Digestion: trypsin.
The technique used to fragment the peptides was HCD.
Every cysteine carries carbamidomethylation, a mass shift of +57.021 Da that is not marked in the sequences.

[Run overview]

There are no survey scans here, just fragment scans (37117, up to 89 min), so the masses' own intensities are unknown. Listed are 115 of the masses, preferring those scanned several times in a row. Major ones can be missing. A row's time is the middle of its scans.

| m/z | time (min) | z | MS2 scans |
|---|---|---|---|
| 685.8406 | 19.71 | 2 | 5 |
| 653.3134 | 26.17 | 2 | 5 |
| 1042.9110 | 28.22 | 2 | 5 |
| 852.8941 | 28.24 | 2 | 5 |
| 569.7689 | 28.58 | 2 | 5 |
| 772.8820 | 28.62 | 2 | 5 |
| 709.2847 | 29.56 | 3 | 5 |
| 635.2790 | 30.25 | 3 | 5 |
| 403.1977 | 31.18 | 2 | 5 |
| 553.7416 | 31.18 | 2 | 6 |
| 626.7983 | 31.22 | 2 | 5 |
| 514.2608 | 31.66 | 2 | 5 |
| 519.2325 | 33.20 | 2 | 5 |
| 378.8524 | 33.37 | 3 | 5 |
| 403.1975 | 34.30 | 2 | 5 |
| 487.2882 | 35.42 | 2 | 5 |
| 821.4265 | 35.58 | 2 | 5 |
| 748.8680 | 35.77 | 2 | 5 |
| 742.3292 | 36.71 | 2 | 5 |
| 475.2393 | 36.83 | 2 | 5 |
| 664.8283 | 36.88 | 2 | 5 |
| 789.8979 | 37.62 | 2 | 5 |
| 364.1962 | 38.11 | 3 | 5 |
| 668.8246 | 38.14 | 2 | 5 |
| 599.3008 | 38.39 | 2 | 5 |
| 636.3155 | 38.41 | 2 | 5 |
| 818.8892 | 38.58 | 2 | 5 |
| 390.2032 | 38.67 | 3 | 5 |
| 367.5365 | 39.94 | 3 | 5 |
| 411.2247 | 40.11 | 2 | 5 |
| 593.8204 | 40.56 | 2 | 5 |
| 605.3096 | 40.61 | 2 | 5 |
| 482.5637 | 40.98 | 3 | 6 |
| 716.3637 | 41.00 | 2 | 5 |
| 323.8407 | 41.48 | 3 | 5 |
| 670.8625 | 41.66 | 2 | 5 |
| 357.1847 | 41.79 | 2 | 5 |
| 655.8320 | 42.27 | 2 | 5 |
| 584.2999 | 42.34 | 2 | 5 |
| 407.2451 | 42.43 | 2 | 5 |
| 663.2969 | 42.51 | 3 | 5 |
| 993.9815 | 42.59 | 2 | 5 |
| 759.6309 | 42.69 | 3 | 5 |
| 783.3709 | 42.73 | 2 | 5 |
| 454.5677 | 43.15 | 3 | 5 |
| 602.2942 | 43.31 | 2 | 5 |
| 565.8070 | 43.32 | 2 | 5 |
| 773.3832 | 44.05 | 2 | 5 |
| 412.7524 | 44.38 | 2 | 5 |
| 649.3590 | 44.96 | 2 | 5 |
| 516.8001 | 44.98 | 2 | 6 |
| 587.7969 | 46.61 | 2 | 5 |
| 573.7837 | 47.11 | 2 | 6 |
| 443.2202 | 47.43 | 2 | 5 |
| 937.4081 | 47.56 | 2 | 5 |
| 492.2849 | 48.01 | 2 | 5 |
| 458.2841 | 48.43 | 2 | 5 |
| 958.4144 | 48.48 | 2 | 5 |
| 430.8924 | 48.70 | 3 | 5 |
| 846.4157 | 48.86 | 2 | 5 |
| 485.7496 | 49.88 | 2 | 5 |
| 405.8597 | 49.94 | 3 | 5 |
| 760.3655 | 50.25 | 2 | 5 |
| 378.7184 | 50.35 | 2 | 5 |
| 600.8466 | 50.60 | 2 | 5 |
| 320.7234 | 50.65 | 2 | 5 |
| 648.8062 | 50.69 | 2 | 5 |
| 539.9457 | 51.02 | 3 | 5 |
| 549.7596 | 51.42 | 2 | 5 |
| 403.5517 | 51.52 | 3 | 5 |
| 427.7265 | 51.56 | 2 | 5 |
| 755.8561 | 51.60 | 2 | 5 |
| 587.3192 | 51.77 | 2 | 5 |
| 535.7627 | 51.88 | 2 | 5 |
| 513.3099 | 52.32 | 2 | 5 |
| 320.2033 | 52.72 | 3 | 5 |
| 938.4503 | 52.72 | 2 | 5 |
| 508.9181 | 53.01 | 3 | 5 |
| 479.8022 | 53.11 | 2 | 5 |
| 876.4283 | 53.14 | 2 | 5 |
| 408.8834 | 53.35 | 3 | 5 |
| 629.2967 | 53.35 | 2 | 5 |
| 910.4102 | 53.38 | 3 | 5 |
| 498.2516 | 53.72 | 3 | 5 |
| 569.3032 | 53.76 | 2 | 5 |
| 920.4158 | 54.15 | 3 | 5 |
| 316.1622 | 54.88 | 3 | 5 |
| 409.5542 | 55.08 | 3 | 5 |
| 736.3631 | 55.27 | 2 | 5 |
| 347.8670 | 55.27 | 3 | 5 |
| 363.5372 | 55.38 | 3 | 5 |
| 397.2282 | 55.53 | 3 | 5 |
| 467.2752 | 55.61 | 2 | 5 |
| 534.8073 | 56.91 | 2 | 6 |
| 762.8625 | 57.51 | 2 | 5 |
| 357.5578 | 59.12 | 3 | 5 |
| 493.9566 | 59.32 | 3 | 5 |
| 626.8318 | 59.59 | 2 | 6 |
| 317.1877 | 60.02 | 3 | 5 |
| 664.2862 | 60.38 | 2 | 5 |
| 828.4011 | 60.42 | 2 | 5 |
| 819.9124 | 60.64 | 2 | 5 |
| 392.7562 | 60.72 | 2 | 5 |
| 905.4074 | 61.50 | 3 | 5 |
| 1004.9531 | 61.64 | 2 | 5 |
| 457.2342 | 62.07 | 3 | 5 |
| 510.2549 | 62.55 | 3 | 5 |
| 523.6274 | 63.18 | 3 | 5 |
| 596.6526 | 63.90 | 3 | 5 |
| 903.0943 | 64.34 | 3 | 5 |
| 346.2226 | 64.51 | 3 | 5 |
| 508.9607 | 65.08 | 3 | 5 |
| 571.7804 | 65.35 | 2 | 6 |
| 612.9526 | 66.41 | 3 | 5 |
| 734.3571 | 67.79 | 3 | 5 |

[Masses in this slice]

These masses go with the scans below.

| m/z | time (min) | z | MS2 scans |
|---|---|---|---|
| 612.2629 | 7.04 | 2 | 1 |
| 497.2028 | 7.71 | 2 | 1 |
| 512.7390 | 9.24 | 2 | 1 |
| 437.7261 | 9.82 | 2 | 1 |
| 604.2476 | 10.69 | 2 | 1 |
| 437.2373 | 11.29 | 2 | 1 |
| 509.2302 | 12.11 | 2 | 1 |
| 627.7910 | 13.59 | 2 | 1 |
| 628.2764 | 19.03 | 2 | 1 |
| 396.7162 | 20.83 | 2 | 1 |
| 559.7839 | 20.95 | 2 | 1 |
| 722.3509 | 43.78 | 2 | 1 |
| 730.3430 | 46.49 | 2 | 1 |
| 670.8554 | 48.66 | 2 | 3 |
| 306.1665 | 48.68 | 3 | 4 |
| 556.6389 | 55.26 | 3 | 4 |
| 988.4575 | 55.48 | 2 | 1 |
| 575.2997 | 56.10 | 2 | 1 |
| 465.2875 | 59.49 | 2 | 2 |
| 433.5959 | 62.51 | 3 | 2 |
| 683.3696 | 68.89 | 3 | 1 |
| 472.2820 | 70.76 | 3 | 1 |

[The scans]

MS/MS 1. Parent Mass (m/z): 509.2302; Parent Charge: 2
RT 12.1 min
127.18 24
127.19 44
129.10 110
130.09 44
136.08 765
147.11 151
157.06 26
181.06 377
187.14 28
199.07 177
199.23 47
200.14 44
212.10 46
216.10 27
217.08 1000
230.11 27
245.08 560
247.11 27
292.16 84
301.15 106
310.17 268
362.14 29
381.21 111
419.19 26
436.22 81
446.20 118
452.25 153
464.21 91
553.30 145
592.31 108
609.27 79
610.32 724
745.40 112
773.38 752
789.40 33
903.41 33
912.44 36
Peak identities:
147.11 → y1
310.17 → y2
381.21 → y3
452.25 → y4
553.30 → y5
610.32 → y6
773.38 → y7
245.08 → b2
129.10 → y1-H2O
130.09 → y1-NH3
292.16 → y2-H2O
592.31 → y6-H2O
217.08 → a2
212.10 → internal GTA-H2O
230.11 → internal GTA
301.15 → internal GTAA
136.08 → immonium Y
Candidates, best first: {"DEYGTAAYK": 0.99}

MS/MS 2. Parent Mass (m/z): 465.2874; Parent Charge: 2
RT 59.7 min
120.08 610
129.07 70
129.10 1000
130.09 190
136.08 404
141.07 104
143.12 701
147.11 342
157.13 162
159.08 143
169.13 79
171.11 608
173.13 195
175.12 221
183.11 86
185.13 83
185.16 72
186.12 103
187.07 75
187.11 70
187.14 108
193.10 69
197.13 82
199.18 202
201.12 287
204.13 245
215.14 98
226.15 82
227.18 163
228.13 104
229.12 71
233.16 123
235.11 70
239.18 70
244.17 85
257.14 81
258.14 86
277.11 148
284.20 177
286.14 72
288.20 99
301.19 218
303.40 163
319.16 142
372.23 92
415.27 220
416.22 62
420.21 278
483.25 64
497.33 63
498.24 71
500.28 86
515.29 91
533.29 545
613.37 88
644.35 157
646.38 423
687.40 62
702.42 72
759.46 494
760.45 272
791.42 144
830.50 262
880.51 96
Peak identities:
147.11 → y1
204.13 → y2
319.16 → y3
420.21 → y4
533.29 → y5
646.38 → y6
759.46 → y7
830.50 → y8
171.11 → b2
284.20 → b3
129.10 → y1-H2O
130.09 → y1-NH3
186.12 → y2-H2O
187.11 → y2-NH3
515.29 → y5-H2O
258.14 → y5-H2O++
143.12 → a2
Candidates, best first: {"VALLLTDGK": 0.98}

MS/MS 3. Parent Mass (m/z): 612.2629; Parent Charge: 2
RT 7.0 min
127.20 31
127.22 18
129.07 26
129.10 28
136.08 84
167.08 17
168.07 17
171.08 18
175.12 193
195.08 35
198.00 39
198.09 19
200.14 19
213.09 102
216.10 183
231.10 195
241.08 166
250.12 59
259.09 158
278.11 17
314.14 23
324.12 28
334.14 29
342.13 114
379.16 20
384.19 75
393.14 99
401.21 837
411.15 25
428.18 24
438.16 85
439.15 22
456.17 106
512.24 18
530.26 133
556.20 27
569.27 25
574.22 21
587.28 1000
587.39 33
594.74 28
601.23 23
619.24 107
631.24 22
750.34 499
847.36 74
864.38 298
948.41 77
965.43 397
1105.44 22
Peak identities:
175.12 → y1
401.21 → y3
530.26 → y4
587.28 → y5
750.34 → y6
864.38 → y7
965.43 → y8
259.09 → b2
384.19 → y3-NH3
512.24 → y4-H2O
569.27 → y5-H2O
847.36 → y7-NH3
948.41 → y8-NH3
241.08 → b2-H2O
342.13 → b3-H2O
456.17 → b4-H2O
619.24 → b5-H2O
231.10 → a2
198.09 → internal TN-H2O
216.10 → internal TN
250.12 → internal NY-CO
278.11 → internal NY
379.16 → internal TNY
136.08 → immonium Y
Candidates, best first: {"EETNYGEPER": 0.99}

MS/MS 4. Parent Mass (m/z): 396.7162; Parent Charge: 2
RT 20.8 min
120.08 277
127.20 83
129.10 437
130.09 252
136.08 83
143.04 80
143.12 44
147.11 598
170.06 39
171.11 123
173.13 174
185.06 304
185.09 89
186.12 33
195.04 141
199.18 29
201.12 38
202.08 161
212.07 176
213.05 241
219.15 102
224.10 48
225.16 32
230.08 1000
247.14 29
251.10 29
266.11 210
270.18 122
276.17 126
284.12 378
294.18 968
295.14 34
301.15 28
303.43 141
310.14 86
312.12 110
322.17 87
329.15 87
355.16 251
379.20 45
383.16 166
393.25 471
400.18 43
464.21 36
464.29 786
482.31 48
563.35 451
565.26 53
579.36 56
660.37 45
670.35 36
Peak identities:
147.11 → y1
294.18 → y2
393.25 → y3
464.29 → y4
563.35 → y5
230.08 → b2
329.15 → b3
400.18 → b4
129.10 → y1-H2O
130.09 → y1-NH3
276.17 → y2-H2O
660.37 → y6-NH3
212.07 → b2-H2O
213.05 → b2-NH3
312.12 → b3-NH3
383.16 → b4-NH3
202.08 → a2
301.15 → a3
143.12 → internal VA-CO
171.11 → internal VA
219.15 → internal VF-CO
247.14 → internal VF
270.18 → internal VAV
120.08 → immonium F
Candidates, best first: {"DNVAVFK": 0.99}

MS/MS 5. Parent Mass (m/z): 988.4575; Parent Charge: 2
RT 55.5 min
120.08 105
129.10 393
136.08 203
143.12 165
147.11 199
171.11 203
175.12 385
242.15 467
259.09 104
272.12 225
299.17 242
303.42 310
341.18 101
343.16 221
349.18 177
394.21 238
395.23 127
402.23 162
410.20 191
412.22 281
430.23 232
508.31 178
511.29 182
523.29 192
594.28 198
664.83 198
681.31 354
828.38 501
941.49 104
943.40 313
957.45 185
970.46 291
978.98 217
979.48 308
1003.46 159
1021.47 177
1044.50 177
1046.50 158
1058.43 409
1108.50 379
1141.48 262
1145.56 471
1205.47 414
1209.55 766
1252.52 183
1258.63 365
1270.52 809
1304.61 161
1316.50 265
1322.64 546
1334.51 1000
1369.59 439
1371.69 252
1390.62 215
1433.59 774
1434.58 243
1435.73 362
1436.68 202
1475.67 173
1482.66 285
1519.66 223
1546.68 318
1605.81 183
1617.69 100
Peak identities:
175.12 → y1
349.18 → y3
594.28 → y6
681.31 → y7
828.38 → y8
943.40 → y9
1058.43 → y10
1205.47 → y11
1334.51 → y12
1433.59 → y13
1546.68 → y14
1617.69 → y15
171.11 → b2
430.23 → b5
1141.48 → y11-CH4SO
1270.52 → y12-CH4SO
1316.50 → y12-H2O
1369.59 → y13-CH4SO
1482.66 → y14-CH4SO
341.18 → b4-H2O
412.22 → b5-H2O
143.12 → a2
402.23 → a5
120.08 → immonium F
Candidates, best first: {"GLSTALVEM[+15.9949]DDFSSGTSSR": 0.90}

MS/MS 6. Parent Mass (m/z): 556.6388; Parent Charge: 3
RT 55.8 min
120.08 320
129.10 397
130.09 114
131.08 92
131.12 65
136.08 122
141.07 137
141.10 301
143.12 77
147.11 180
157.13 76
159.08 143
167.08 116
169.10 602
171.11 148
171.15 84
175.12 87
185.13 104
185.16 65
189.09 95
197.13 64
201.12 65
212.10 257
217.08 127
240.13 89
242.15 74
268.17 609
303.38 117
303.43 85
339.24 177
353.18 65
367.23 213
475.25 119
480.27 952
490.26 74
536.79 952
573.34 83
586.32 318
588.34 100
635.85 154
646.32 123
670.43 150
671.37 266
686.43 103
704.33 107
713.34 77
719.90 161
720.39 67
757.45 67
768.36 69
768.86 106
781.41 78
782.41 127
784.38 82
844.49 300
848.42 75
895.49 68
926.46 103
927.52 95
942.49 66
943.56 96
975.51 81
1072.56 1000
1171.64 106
Peak identities:
147.11 → y1
475.25 → y5
588.34 → y6
975.51 → y10
1072.56 → y11
536.79 → y11++
1171.64 → y12
586.32 → y12++
635.85 → y13++
671.37 → y14++
719.90 → y15++
480.27 → y15+++
159.08 → b2
129.10 → y1-H2O
130.09 → y1-NH3
201.12 → y2-NH3
141.07 → b2-H2O
212.10 → b3-H2O
131.08 → a2
240.13 → internal APA
268.17 → internal PAV
367.23 → internal PAVV
Candidates, best first: {"ASAPAVVPSGDKIGEAAK": 0.99}

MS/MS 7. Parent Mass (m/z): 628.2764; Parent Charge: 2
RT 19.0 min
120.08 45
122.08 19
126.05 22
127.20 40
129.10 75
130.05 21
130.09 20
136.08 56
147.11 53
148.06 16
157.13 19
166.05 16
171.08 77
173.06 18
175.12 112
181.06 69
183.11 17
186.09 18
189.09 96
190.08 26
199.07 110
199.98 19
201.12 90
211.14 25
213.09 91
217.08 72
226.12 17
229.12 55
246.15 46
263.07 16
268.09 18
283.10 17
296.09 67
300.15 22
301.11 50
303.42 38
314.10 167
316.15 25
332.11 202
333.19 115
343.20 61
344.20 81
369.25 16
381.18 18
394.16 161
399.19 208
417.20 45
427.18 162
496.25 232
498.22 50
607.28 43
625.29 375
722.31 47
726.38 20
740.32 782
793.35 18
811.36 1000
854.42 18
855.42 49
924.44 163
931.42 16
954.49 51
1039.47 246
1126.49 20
Peak identities:
175.12 → y1
246.15 → y2
333.19 → y3
496.25 → y4
625.29 → y5
740.32 → y6
811.36 → y7
924.44 → y8
1039.47 → y9
217.08 → b2
332.11 → b3
607.28 → y5-H2O
722.31 → y6-H2O
793.35 → y7-H2O
199.07 → b2-H2O
314.10 → b3-H2O
427.18 → b4-H2O
498.22 → b5-H2O
189.09 → a2
201.12 → internal DL-CO
229.12 → internal DL
300.15 → internal DLA
136.08 → immonium Y
Candidates, best first: {"ESDLADEYSAR": 0.99}

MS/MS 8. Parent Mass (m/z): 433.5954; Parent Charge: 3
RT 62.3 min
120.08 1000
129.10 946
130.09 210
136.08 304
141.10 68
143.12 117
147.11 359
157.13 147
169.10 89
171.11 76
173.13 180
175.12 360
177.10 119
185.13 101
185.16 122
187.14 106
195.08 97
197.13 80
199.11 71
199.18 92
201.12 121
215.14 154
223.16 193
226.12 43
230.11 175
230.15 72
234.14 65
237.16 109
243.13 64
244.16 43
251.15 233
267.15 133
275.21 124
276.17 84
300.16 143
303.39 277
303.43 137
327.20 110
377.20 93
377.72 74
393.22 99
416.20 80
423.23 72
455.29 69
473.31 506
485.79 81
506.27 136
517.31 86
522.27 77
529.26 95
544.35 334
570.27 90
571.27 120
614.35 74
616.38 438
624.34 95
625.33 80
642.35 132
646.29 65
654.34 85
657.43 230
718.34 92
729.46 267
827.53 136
Peak identities:
147.11 → y1
275.21 → y2
473.31 → y4
237.16 → y4++
544.35 → y5
657.43 → y6
827.53 → y8
230.11 → b2
529.26 → b5
642.35 → b6
129.10 → y1-H2O
130.09 → y1-NH3
455.29 → y4-H2O
624.34 → b6-H2O
625.33 → b6-NH3
614.35 → a6
300.16 → internal LEG
327.20 → internal PTK
Candidates, best first: {"TQLEGIIAPTKK": 0.99}

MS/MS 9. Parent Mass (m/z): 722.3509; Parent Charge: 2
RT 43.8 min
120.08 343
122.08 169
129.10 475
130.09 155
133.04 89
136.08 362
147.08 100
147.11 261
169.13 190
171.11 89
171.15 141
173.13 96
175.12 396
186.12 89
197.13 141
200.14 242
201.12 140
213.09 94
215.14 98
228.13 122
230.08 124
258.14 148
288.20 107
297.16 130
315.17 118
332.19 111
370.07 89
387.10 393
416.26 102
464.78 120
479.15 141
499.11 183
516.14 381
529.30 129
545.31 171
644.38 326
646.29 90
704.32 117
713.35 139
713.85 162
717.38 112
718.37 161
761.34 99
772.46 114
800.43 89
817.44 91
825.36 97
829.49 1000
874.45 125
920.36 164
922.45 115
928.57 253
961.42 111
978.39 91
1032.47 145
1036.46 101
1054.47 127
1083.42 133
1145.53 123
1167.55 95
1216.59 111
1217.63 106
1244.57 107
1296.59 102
Peak identities:
175.12 → y1
288.20 → y2
416.26 → y3
545.31 → y4
644.38 → y5
772.46 → y6
829.49 → y7
928.57 → y8
464.78 → y8++
529.30 → y9++
387.10 → b3
516.14 → b4
370.07 → b3-NH3
499.11 → b4-NH3
133.04 → a1
713.35 → p-H2O++
713.85 → p-NH3++
Candidates, best first: {"CN[-17.0265]EEVGKVEQLR": 0.75}

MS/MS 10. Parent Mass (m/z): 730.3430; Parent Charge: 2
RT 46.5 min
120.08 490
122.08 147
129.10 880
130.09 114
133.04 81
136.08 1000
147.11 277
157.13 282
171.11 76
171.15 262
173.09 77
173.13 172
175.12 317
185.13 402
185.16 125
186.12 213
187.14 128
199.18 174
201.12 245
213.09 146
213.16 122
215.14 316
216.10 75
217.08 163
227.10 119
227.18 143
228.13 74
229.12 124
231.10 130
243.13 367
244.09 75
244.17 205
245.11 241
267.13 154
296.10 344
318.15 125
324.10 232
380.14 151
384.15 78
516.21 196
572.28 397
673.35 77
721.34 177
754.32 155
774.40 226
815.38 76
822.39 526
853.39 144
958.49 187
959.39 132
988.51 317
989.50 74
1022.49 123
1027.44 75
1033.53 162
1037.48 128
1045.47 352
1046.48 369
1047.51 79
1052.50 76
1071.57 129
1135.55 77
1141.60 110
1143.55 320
Peak identities:
175.12 → y1
673.35 → y6
774.40 → y7
1022.49 → y9
1135.55 → y10
324.10 → b2
958.49 → y9-CH4SO
1071.57 → y10-CH4SO
133.04 → a1
296.10 → a2
136.08 → immonium Y
Candidates, best first: {"CYLTM[+15.9949]TQALEGR picked at isotope +1": 0.60}

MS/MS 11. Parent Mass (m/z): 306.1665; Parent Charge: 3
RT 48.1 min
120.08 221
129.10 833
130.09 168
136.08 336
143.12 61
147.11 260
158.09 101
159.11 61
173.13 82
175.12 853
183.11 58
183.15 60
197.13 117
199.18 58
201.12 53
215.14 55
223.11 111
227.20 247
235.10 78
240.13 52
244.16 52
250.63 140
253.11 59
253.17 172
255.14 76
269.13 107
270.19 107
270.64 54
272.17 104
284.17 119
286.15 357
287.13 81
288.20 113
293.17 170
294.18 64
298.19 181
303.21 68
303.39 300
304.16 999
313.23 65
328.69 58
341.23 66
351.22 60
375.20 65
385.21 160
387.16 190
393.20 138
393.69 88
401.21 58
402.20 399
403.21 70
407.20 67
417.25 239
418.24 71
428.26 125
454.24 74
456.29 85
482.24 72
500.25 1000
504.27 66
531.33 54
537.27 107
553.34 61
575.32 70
Peak identities: no assignments
Candidates, best first: no peptide assigned

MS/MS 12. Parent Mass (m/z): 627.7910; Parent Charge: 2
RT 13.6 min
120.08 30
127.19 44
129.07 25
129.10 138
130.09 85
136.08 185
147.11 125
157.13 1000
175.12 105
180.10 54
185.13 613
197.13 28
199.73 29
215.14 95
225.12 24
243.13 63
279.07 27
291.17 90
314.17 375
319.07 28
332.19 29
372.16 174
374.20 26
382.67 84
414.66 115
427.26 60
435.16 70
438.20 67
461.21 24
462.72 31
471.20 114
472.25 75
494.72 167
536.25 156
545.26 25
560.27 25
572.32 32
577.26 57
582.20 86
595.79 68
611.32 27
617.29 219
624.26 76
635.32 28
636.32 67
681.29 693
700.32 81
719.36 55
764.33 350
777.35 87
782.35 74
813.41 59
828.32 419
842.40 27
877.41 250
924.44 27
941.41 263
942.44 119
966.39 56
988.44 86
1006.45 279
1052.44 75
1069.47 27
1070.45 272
Peak identities:
147.11 → y1
291.17 → y3
438.20 → y4
624.26 → y6
681.29 → y7
828.32 → y8
414.66 → y8++
941.41 → y9
471.20 → y9++
1070.45 → y10
185.13 → b2
314.17 → b3
427.26 → b4
129.10 → y1-H2O
130.09 → y1-NH3
374.20 → y4-CH4SO
560.27 → y6-CH4SO
617.29 → y7-CH4SO
764.33 → y8-CH4SO
382.67 → y8-CH4SO++
877.41 → y9-CH4SO
1006.45 → y10-CH4SO
1052.44 → y10-H2O
157.13 → a2
595.79 → p-CH4SO++
215.14 → internal IE-CO
225.12 → internal IE-H2O
243.13 → internal IE
Candidates, best first: {"AIELM[+15.9949]GGEM[+15.9949]GSK": 0.99}

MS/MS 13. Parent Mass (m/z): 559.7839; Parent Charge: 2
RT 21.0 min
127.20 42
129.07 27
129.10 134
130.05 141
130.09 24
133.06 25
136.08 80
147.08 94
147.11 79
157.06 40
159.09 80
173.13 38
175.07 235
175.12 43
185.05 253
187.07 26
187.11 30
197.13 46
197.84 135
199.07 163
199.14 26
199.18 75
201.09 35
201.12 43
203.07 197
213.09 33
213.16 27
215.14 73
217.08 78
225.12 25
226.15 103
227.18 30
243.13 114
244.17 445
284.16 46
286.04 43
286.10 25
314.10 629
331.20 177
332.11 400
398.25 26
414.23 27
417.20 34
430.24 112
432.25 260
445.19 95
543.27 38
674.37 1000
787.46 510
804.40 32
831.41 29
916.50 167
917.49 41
Peak identities:
147.11 → y1
244.17 → y2
331.20 → y3
432.25 → y4
674.37 → y6
787.46 → y7
916.50 → y8
203.07 → b2
332.11 → b3
445.19 → b4
129.10 → y1-H2O
130.09 → y1-NH3
226.15 → y2-H2O
414.23 → y4-H2O
543.27 → y5-H2O
185.05 → b2-H2O
314.10 → b3-H2O
175.07 → a2
199.07 → internal SE-H2O
199.18 → internal II-CO
215.14 → internal EI-CO
217.08 → internal SE
225.12 → internal EI-H2O
227.18 → internal II
243.13 → internal EI
Candidates, best first: {"DSEIIETSPK": 0.99}

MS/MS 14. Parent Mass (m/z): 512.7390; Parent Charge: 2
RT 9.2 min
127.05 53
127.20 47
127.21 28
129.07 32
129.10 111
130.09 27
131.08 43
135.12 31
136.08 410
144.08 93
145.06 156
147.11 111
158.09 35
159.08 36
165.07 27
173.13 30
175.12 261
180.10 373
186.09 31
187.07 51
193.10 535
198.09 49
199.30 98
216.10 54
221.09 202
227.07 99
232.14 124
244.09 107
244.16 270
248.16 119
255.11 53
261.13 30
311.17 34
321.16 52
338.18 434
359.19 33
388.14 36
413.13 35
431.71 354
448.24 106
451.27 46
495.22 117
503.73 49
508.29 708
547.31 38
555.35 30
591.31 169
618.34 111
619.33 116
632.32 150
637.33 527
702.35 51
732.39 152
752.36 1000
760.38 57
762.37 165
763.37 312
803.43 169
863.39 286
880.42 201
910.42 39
Peak identities:
175.12 → y1
338.18 → y2
451.27 → y3
508.29 → y4
637.33 → y5
752.36 → y6
880.42 → y7
145.06 → b2
388.14 → b4
158.09 → y1-NH3
321.16 → y2-NH3
863.39 → y7-NH3
431.71 → y7-H2O++
127.05 → b2-H2O
255.11 → b3-H2O
503.73 → p-H2O++
159.08 → internal EG-CO
187.07 → internal EG
198.09 → internal SQ-H2O
216.10 → internal SQ
244.09 → internal QD
136.08 → immonium Y
Candidates, best first: {"GSQDEGLYR": 0.99}

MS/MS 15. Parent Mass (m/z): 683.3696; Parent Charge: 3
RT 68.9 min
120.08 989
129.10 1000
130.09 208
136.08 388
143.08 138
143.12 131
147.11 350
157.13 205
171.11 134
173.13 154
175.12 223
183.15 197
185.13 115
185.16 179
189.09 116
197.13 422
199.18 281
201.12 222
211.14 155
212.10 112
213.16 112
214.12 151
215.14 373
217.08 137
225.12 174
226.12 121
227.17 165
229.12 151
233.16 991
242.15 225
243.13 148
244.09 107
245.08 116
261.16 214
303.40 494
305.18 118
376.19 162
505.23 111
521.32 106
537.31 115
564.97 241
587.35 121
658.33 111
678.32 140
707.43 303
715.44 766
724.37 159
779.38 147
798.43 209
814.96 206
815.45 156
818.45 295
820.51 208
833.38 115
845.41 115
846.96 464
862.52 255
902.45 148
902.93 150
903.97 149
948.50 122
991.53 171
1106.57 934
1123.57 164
Peak identities:
175.12 → y1
678.32 → y6
779.38 → y7
798.43 → y15++
846.96 → y16++
903.97 → y17++
143.08 → b2
242.15 → b3
814.96 → y16-CH4SO++
Candidates, best first: {"AAVNPPALVVLSHTPM[+15.9949]SATR": 0.75}

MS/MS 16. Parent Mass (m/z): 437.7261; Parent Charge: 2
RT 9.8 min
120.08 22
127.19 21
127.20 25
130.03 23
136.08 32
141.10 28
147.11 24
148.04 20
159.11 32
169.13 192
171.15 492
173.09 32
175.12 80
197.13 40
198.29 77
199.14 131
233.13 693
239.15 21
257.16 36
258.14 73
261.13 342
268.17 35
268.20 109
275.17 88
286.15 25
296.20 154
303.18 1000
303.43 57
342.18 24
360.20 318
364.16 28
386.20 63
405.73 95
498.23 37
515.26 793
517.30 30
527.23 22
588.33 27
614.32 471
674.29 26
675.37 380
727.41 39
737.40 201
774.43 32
Peak identities:
175.12 → y1
303.18 → y2
515.26 → y4
614.32 → y5
727.41 → y6
261.13 → b2
360.20 → b3
286.15 → y2-NH3
498.23 → y4-NH3
197.13 → b2-CH4SO
296.20 → b3-CH4SO
342.18 → b3-H2O
233.13 → a2
405.73 → p-CH4SO++
Candidates, best first: {"M[+15.9949]IVPDQR": 0.99}
Likely interfering peptide: VVSALEQK (2+), giving y1 147.11, b2 199.14, y2 275.17, y4 517.30, y5 588.33, y6 675.37, y7 774.43

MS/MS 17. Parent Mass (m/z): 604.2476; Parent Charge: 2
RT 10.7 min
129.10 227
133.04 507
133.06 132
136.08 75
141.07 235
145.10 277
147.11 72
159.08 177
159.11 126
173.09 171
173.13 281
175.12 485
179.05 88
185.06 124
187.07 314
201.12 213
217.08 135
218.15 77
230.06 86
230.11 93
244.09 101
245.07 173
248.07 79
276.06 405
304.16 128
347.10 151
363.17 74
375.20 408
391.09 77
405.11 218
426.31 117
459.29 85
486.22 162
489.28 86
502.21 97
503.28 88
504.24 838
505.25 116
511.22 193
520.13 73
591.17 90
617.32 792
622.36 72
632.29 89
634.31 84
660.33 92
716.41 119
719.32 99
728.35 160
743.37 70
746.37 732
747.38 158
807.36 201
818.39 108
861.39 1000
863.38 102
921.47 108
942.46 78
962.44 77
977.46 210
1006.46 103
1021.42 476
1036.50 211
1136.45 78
Peak identities:
175.12 → y1
304.16 → y2
375.20 → y3
504.24 → y4
617.32 → y5
746.37 → y6
861.39 → y7
1021.42 → y8
511.22 → y8++
1136.45 → y9
187.07 → b2
347.10 → b3
591.17 → b5
728.35 → y6-H2O
502.21 → y8-H2O++
159.08 → a2
217.08 → internal DE-CO
245.07 → internal DE
248.07 → internal DC-CO
276.06 → internal DC
391.09 → internal DCD
405.11 → internal CDE
520.13 → internal DCDE
133.04 → immonium C(cam)
Candidates, best first: {"ADCDEIEAER": 0.99}

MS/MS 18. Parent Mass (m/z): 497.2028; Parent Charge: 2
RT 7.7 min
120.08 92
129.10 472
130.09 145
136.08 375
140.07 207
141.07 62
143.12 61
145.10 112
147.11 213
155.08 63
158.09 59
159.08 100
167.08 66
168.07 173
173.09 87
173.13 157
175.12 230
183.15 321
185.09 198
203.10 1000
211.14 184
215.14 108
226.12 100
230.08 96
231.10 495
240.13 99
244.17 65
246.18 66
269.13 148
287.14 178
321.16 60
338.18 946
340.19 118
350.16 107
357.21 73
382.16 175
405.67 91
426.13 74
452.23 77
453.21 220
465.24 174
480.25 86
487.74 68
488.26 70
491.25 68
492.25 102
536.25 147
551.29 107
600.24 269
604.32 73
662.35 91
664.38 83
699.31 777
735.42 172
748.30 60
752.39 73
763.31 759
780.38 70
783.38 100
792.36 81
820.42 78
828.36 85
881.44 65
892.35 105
Peak identities:
175.12 → y1
338.18 → y2
453.21 → y3
600.24 → y4
763.31 → y5
382.16 → y5++
892.35 → y6
231.10 → b2
158.09 → y1-NH3
321.16 → y2-NH3
536.25 → y4-CH4SO
699.31 → y5-CH4SO
350.16 → y5-CH4SO++
828.36 → y6-CH4SO
203.10 → a2
426.13 → internal YM[+15.9949]D
136.08 → immonium Y
Candidates, best first: {"TEYM[+15.9949]DYR": 0.99}

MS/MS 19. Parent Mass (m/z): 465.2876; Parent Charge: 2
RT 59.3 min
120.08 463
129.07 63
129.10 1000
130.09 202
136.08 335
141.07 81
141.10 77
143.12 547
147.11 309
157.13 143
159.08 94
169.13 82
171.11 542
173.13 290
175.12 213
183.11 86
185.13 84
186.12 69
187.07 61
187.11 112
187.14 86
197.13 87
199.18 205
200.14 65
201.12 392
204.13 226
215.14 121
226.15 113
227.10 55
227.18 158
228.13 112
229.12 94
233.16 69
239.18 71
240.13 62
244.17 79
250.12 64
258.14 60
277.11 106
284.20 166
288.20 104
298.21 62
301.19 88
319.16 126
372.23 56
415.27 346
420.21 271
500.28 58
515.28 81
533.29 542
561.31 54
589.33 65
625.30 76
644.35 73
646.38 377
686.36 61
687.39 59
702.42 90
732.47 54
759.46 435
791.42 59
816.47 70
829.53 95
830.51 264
The same precursor as scan 2 and at about the same time. The peaks in common include that scan's y1, y2, y3, y4, y5, y6, y7 and y8.
Peak identities:
147.11 → y1
204.13 → y2
319.16 → y3
420.21 → y4
533.29 → y5
646.38 → y6
759.46 → y7
830.51 → y8
171.11 → b2
284.20 → b3
129.10 → y1-H2O
130.09 → y1-NH3
186.12 → y2-H2O
187.11 → y2-NH3
515.28 → y5-H2O
258.14 → y5-H2O++
143.12 → a2
298.21 → internal ALL
Candidates, best first: {"VALLLTDGK": 0.98}

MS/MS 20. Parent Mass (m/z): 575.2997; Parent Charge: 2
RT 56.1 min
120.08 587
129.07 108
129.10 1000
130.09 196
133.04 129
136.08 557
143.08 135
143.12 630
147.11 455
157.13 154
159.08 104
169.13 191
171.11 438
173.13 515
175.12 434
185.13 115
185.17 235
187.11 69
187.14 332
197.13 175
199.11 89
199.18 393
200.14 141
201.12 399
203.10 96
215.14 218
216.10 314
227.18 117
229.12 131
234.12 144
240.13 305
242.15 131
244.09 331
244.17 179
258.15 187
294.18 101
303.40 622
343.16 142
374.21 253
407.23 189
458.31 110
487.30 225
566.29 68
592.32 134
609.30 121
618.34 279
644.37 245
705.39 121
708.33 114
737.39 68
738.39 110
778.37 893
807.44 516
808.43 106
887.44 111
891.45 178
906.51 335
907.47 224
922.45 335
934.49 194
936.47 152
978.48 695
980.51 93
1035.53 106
Peak identities:
175.12 → y1
458.31 → y4
644.37 → y6
807.44 → y7
906.51 → y8
244.09 → b2
343.16 → b3
216.10 → a2
566.29 → p-H2O++
136.08 → immonium Y
Candidates, best first: {"NEVYADLIGR": 0.99}

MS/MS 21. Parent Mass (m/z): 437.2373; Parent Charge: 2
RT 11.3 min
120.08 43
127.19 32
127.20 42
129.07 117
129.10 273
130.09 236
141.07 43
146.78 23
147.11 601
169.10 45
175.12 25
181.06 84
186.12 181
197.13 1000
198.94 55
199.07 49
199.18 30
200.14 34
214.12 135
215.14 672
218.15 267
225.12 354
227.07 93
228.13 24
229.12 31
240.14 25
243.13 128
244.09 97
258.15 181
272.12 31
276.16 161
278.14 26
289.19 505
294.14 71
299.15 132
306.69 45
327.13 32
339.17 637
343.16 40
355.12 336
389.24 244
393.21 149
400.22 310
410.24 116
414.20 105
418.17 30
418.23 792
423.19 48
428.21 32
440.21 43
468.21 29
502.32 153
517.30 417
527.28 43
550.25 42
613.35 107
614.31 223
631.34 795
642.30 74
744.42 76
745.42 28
Peak identities:
147.11 → y1
218.15 → y2
289.19 → y3
418.23 → y4
517.30 → y5
631.34 → y6
744.42 → y7
243.13 → b2
129.10 → y1-H2O
130.09 → y1-NH3
200.14 → y2-H2O
400.22 → y4-H2O
614.31 → y6-NH3
225.12 → b2-H2O
339.17 → b3-H2O
215.14 → a2
186.12 → internal NV-CO
214.12 → internal NV
228.13 → internal LN
229.12 → internal VE
272.12 → internal EAA
343.16 → internal NVE
414.20 → internal NVEA
Candidates, best first: {"ELNVEAAK": 0.99}

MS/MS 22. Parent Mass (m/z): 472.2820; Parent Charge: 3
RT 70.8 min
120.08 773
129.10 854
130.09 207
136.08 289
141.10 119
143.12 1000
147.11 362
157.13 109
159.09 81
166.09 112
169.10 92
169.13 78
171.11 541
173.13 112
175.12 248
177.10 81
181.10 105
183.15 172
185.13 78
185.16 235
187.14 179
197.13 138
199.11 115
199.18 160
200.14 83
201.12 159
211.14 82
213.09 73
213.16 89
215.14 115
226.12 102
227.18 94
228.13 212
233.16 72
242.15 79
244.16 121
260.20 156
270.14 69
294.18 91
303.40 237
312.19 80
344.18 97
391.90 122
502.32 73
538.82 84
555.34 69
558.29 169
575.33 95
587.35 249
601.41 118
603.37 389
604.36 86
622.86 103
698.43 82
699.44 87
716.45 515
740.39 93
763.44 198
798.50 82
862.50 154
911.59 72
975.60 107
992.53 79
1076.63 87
Peak identities:
147.11 → y1
763.44 → y6
862.50 → y7
1076.63 → y9
538.82 → y9++
587.35 → y10++
391.90 → y10+++
622.86 → y11++
171.11 → b2
242.15 → b3
129.10 → y1-H2O
130.09 → y1-NH3
699.44 → y6-CH4SO
798.50 → y7-CH4SO
911.59 → y8-CH4SO
143.12 → a2
270.14 → internal APT
Candidates, best first: {"GIAPTLVDLIM[+15.9949]KK": 0.99}

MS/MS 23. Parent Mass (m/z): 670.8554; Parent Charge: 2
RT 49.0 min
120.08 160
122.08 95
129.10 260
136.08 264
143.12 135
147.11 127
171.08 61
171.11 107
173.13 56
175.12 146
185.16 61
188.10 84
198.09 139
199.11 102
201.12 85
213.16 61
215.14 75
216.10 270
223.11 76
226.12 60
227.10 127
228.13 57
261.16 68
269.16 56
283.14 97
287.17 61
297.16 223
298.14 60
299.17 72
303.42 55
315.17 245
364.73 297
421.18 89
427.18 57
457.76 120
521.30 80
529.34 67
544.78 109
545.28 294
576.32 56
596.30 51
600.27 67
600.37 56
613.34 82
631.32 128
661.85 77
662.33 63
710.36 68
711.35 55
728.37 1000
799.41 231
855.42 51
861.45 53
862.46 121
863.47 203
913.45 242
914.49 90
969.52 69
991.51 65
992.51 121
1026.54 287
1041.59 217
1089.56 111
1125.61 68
Peak identities:
147.11 → y1
261.16 → y2
421.18 → y3
631.32 → y5
728.37 → y6
799.41 → y7
913.45 → y8
1026.54 → y9
1125.61 → y10
216.10 → b2
315.17 → b3
129.10 → y1-H2O
711.35 → y6-NH3
198.09 → b2-H2O
297.16 → b3-H2O
298.14 → b3-NH3
596.30 → b6-NH3
188.10 → a2
287.17 → a3
661.85 → p-H2O++
662.33 → p-NH3++
173.13 → internal TV-CO
185.16 → internal VL-CO
201.12 → internal TV
213.16 → internal VL
228.13 → internal LN
299.17 → internal LNA
Candidates, best first: {"NTVLNAPPLCNK": 0.99}

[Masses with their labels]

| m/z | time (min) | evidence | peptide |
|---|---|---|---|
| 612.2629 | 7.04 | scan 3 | EETNYGEPER |
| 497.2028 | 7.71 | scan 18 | TEYM[+15.9949]DYR |
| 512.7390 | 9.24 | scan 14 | GSQDEGLYR |
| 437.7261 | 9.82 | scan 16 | M[+15.9949]IVPDQR |
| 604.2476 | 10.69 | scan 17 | ADCDEIEAER |
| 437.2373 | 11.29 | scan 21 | ELNVEAAK |
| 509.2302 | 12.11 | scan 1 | DEYGTAAYK |
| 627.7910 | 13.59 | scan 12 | AIELM[+15.9949]GGEM[+15.9949]GSK |
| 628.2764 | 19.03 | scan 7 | ESDLADEYSAR |
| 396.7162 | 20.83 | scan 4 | DNVAVFK |
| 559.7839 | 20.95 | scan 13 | DSEIIETSPK |
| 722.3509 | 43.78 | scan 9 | CN[-17.0265]EEVGKVEQLR (uncertain) |
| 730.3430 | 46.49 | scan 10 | CYLTM[+15.9949]TQALEGR picked at isotope +1 (uncertain) |
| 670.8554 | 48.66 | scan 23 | NTVLNAPPLCNK |
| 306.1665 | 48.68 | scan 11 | not assigned |
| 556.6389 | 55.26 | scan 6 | ASAPAVVPSGDKIGEAAK |
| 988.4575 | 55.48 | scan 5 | GLSTALVEM[+15.9949]DDFSSGTSSR |
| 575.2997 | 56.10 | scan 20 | NEVYADLIGR |
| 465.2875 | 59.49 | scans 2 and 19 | VALLLTDGK |
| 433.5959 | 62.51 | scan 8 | TQLEGIIAPTKK |
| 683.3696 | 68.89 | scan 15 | AAVNPPALVVLSHTPM[+15.9949]SATR (uncertain) |
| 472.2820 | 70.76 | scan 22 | GIAPTLVDLIM[+15.9949]KK |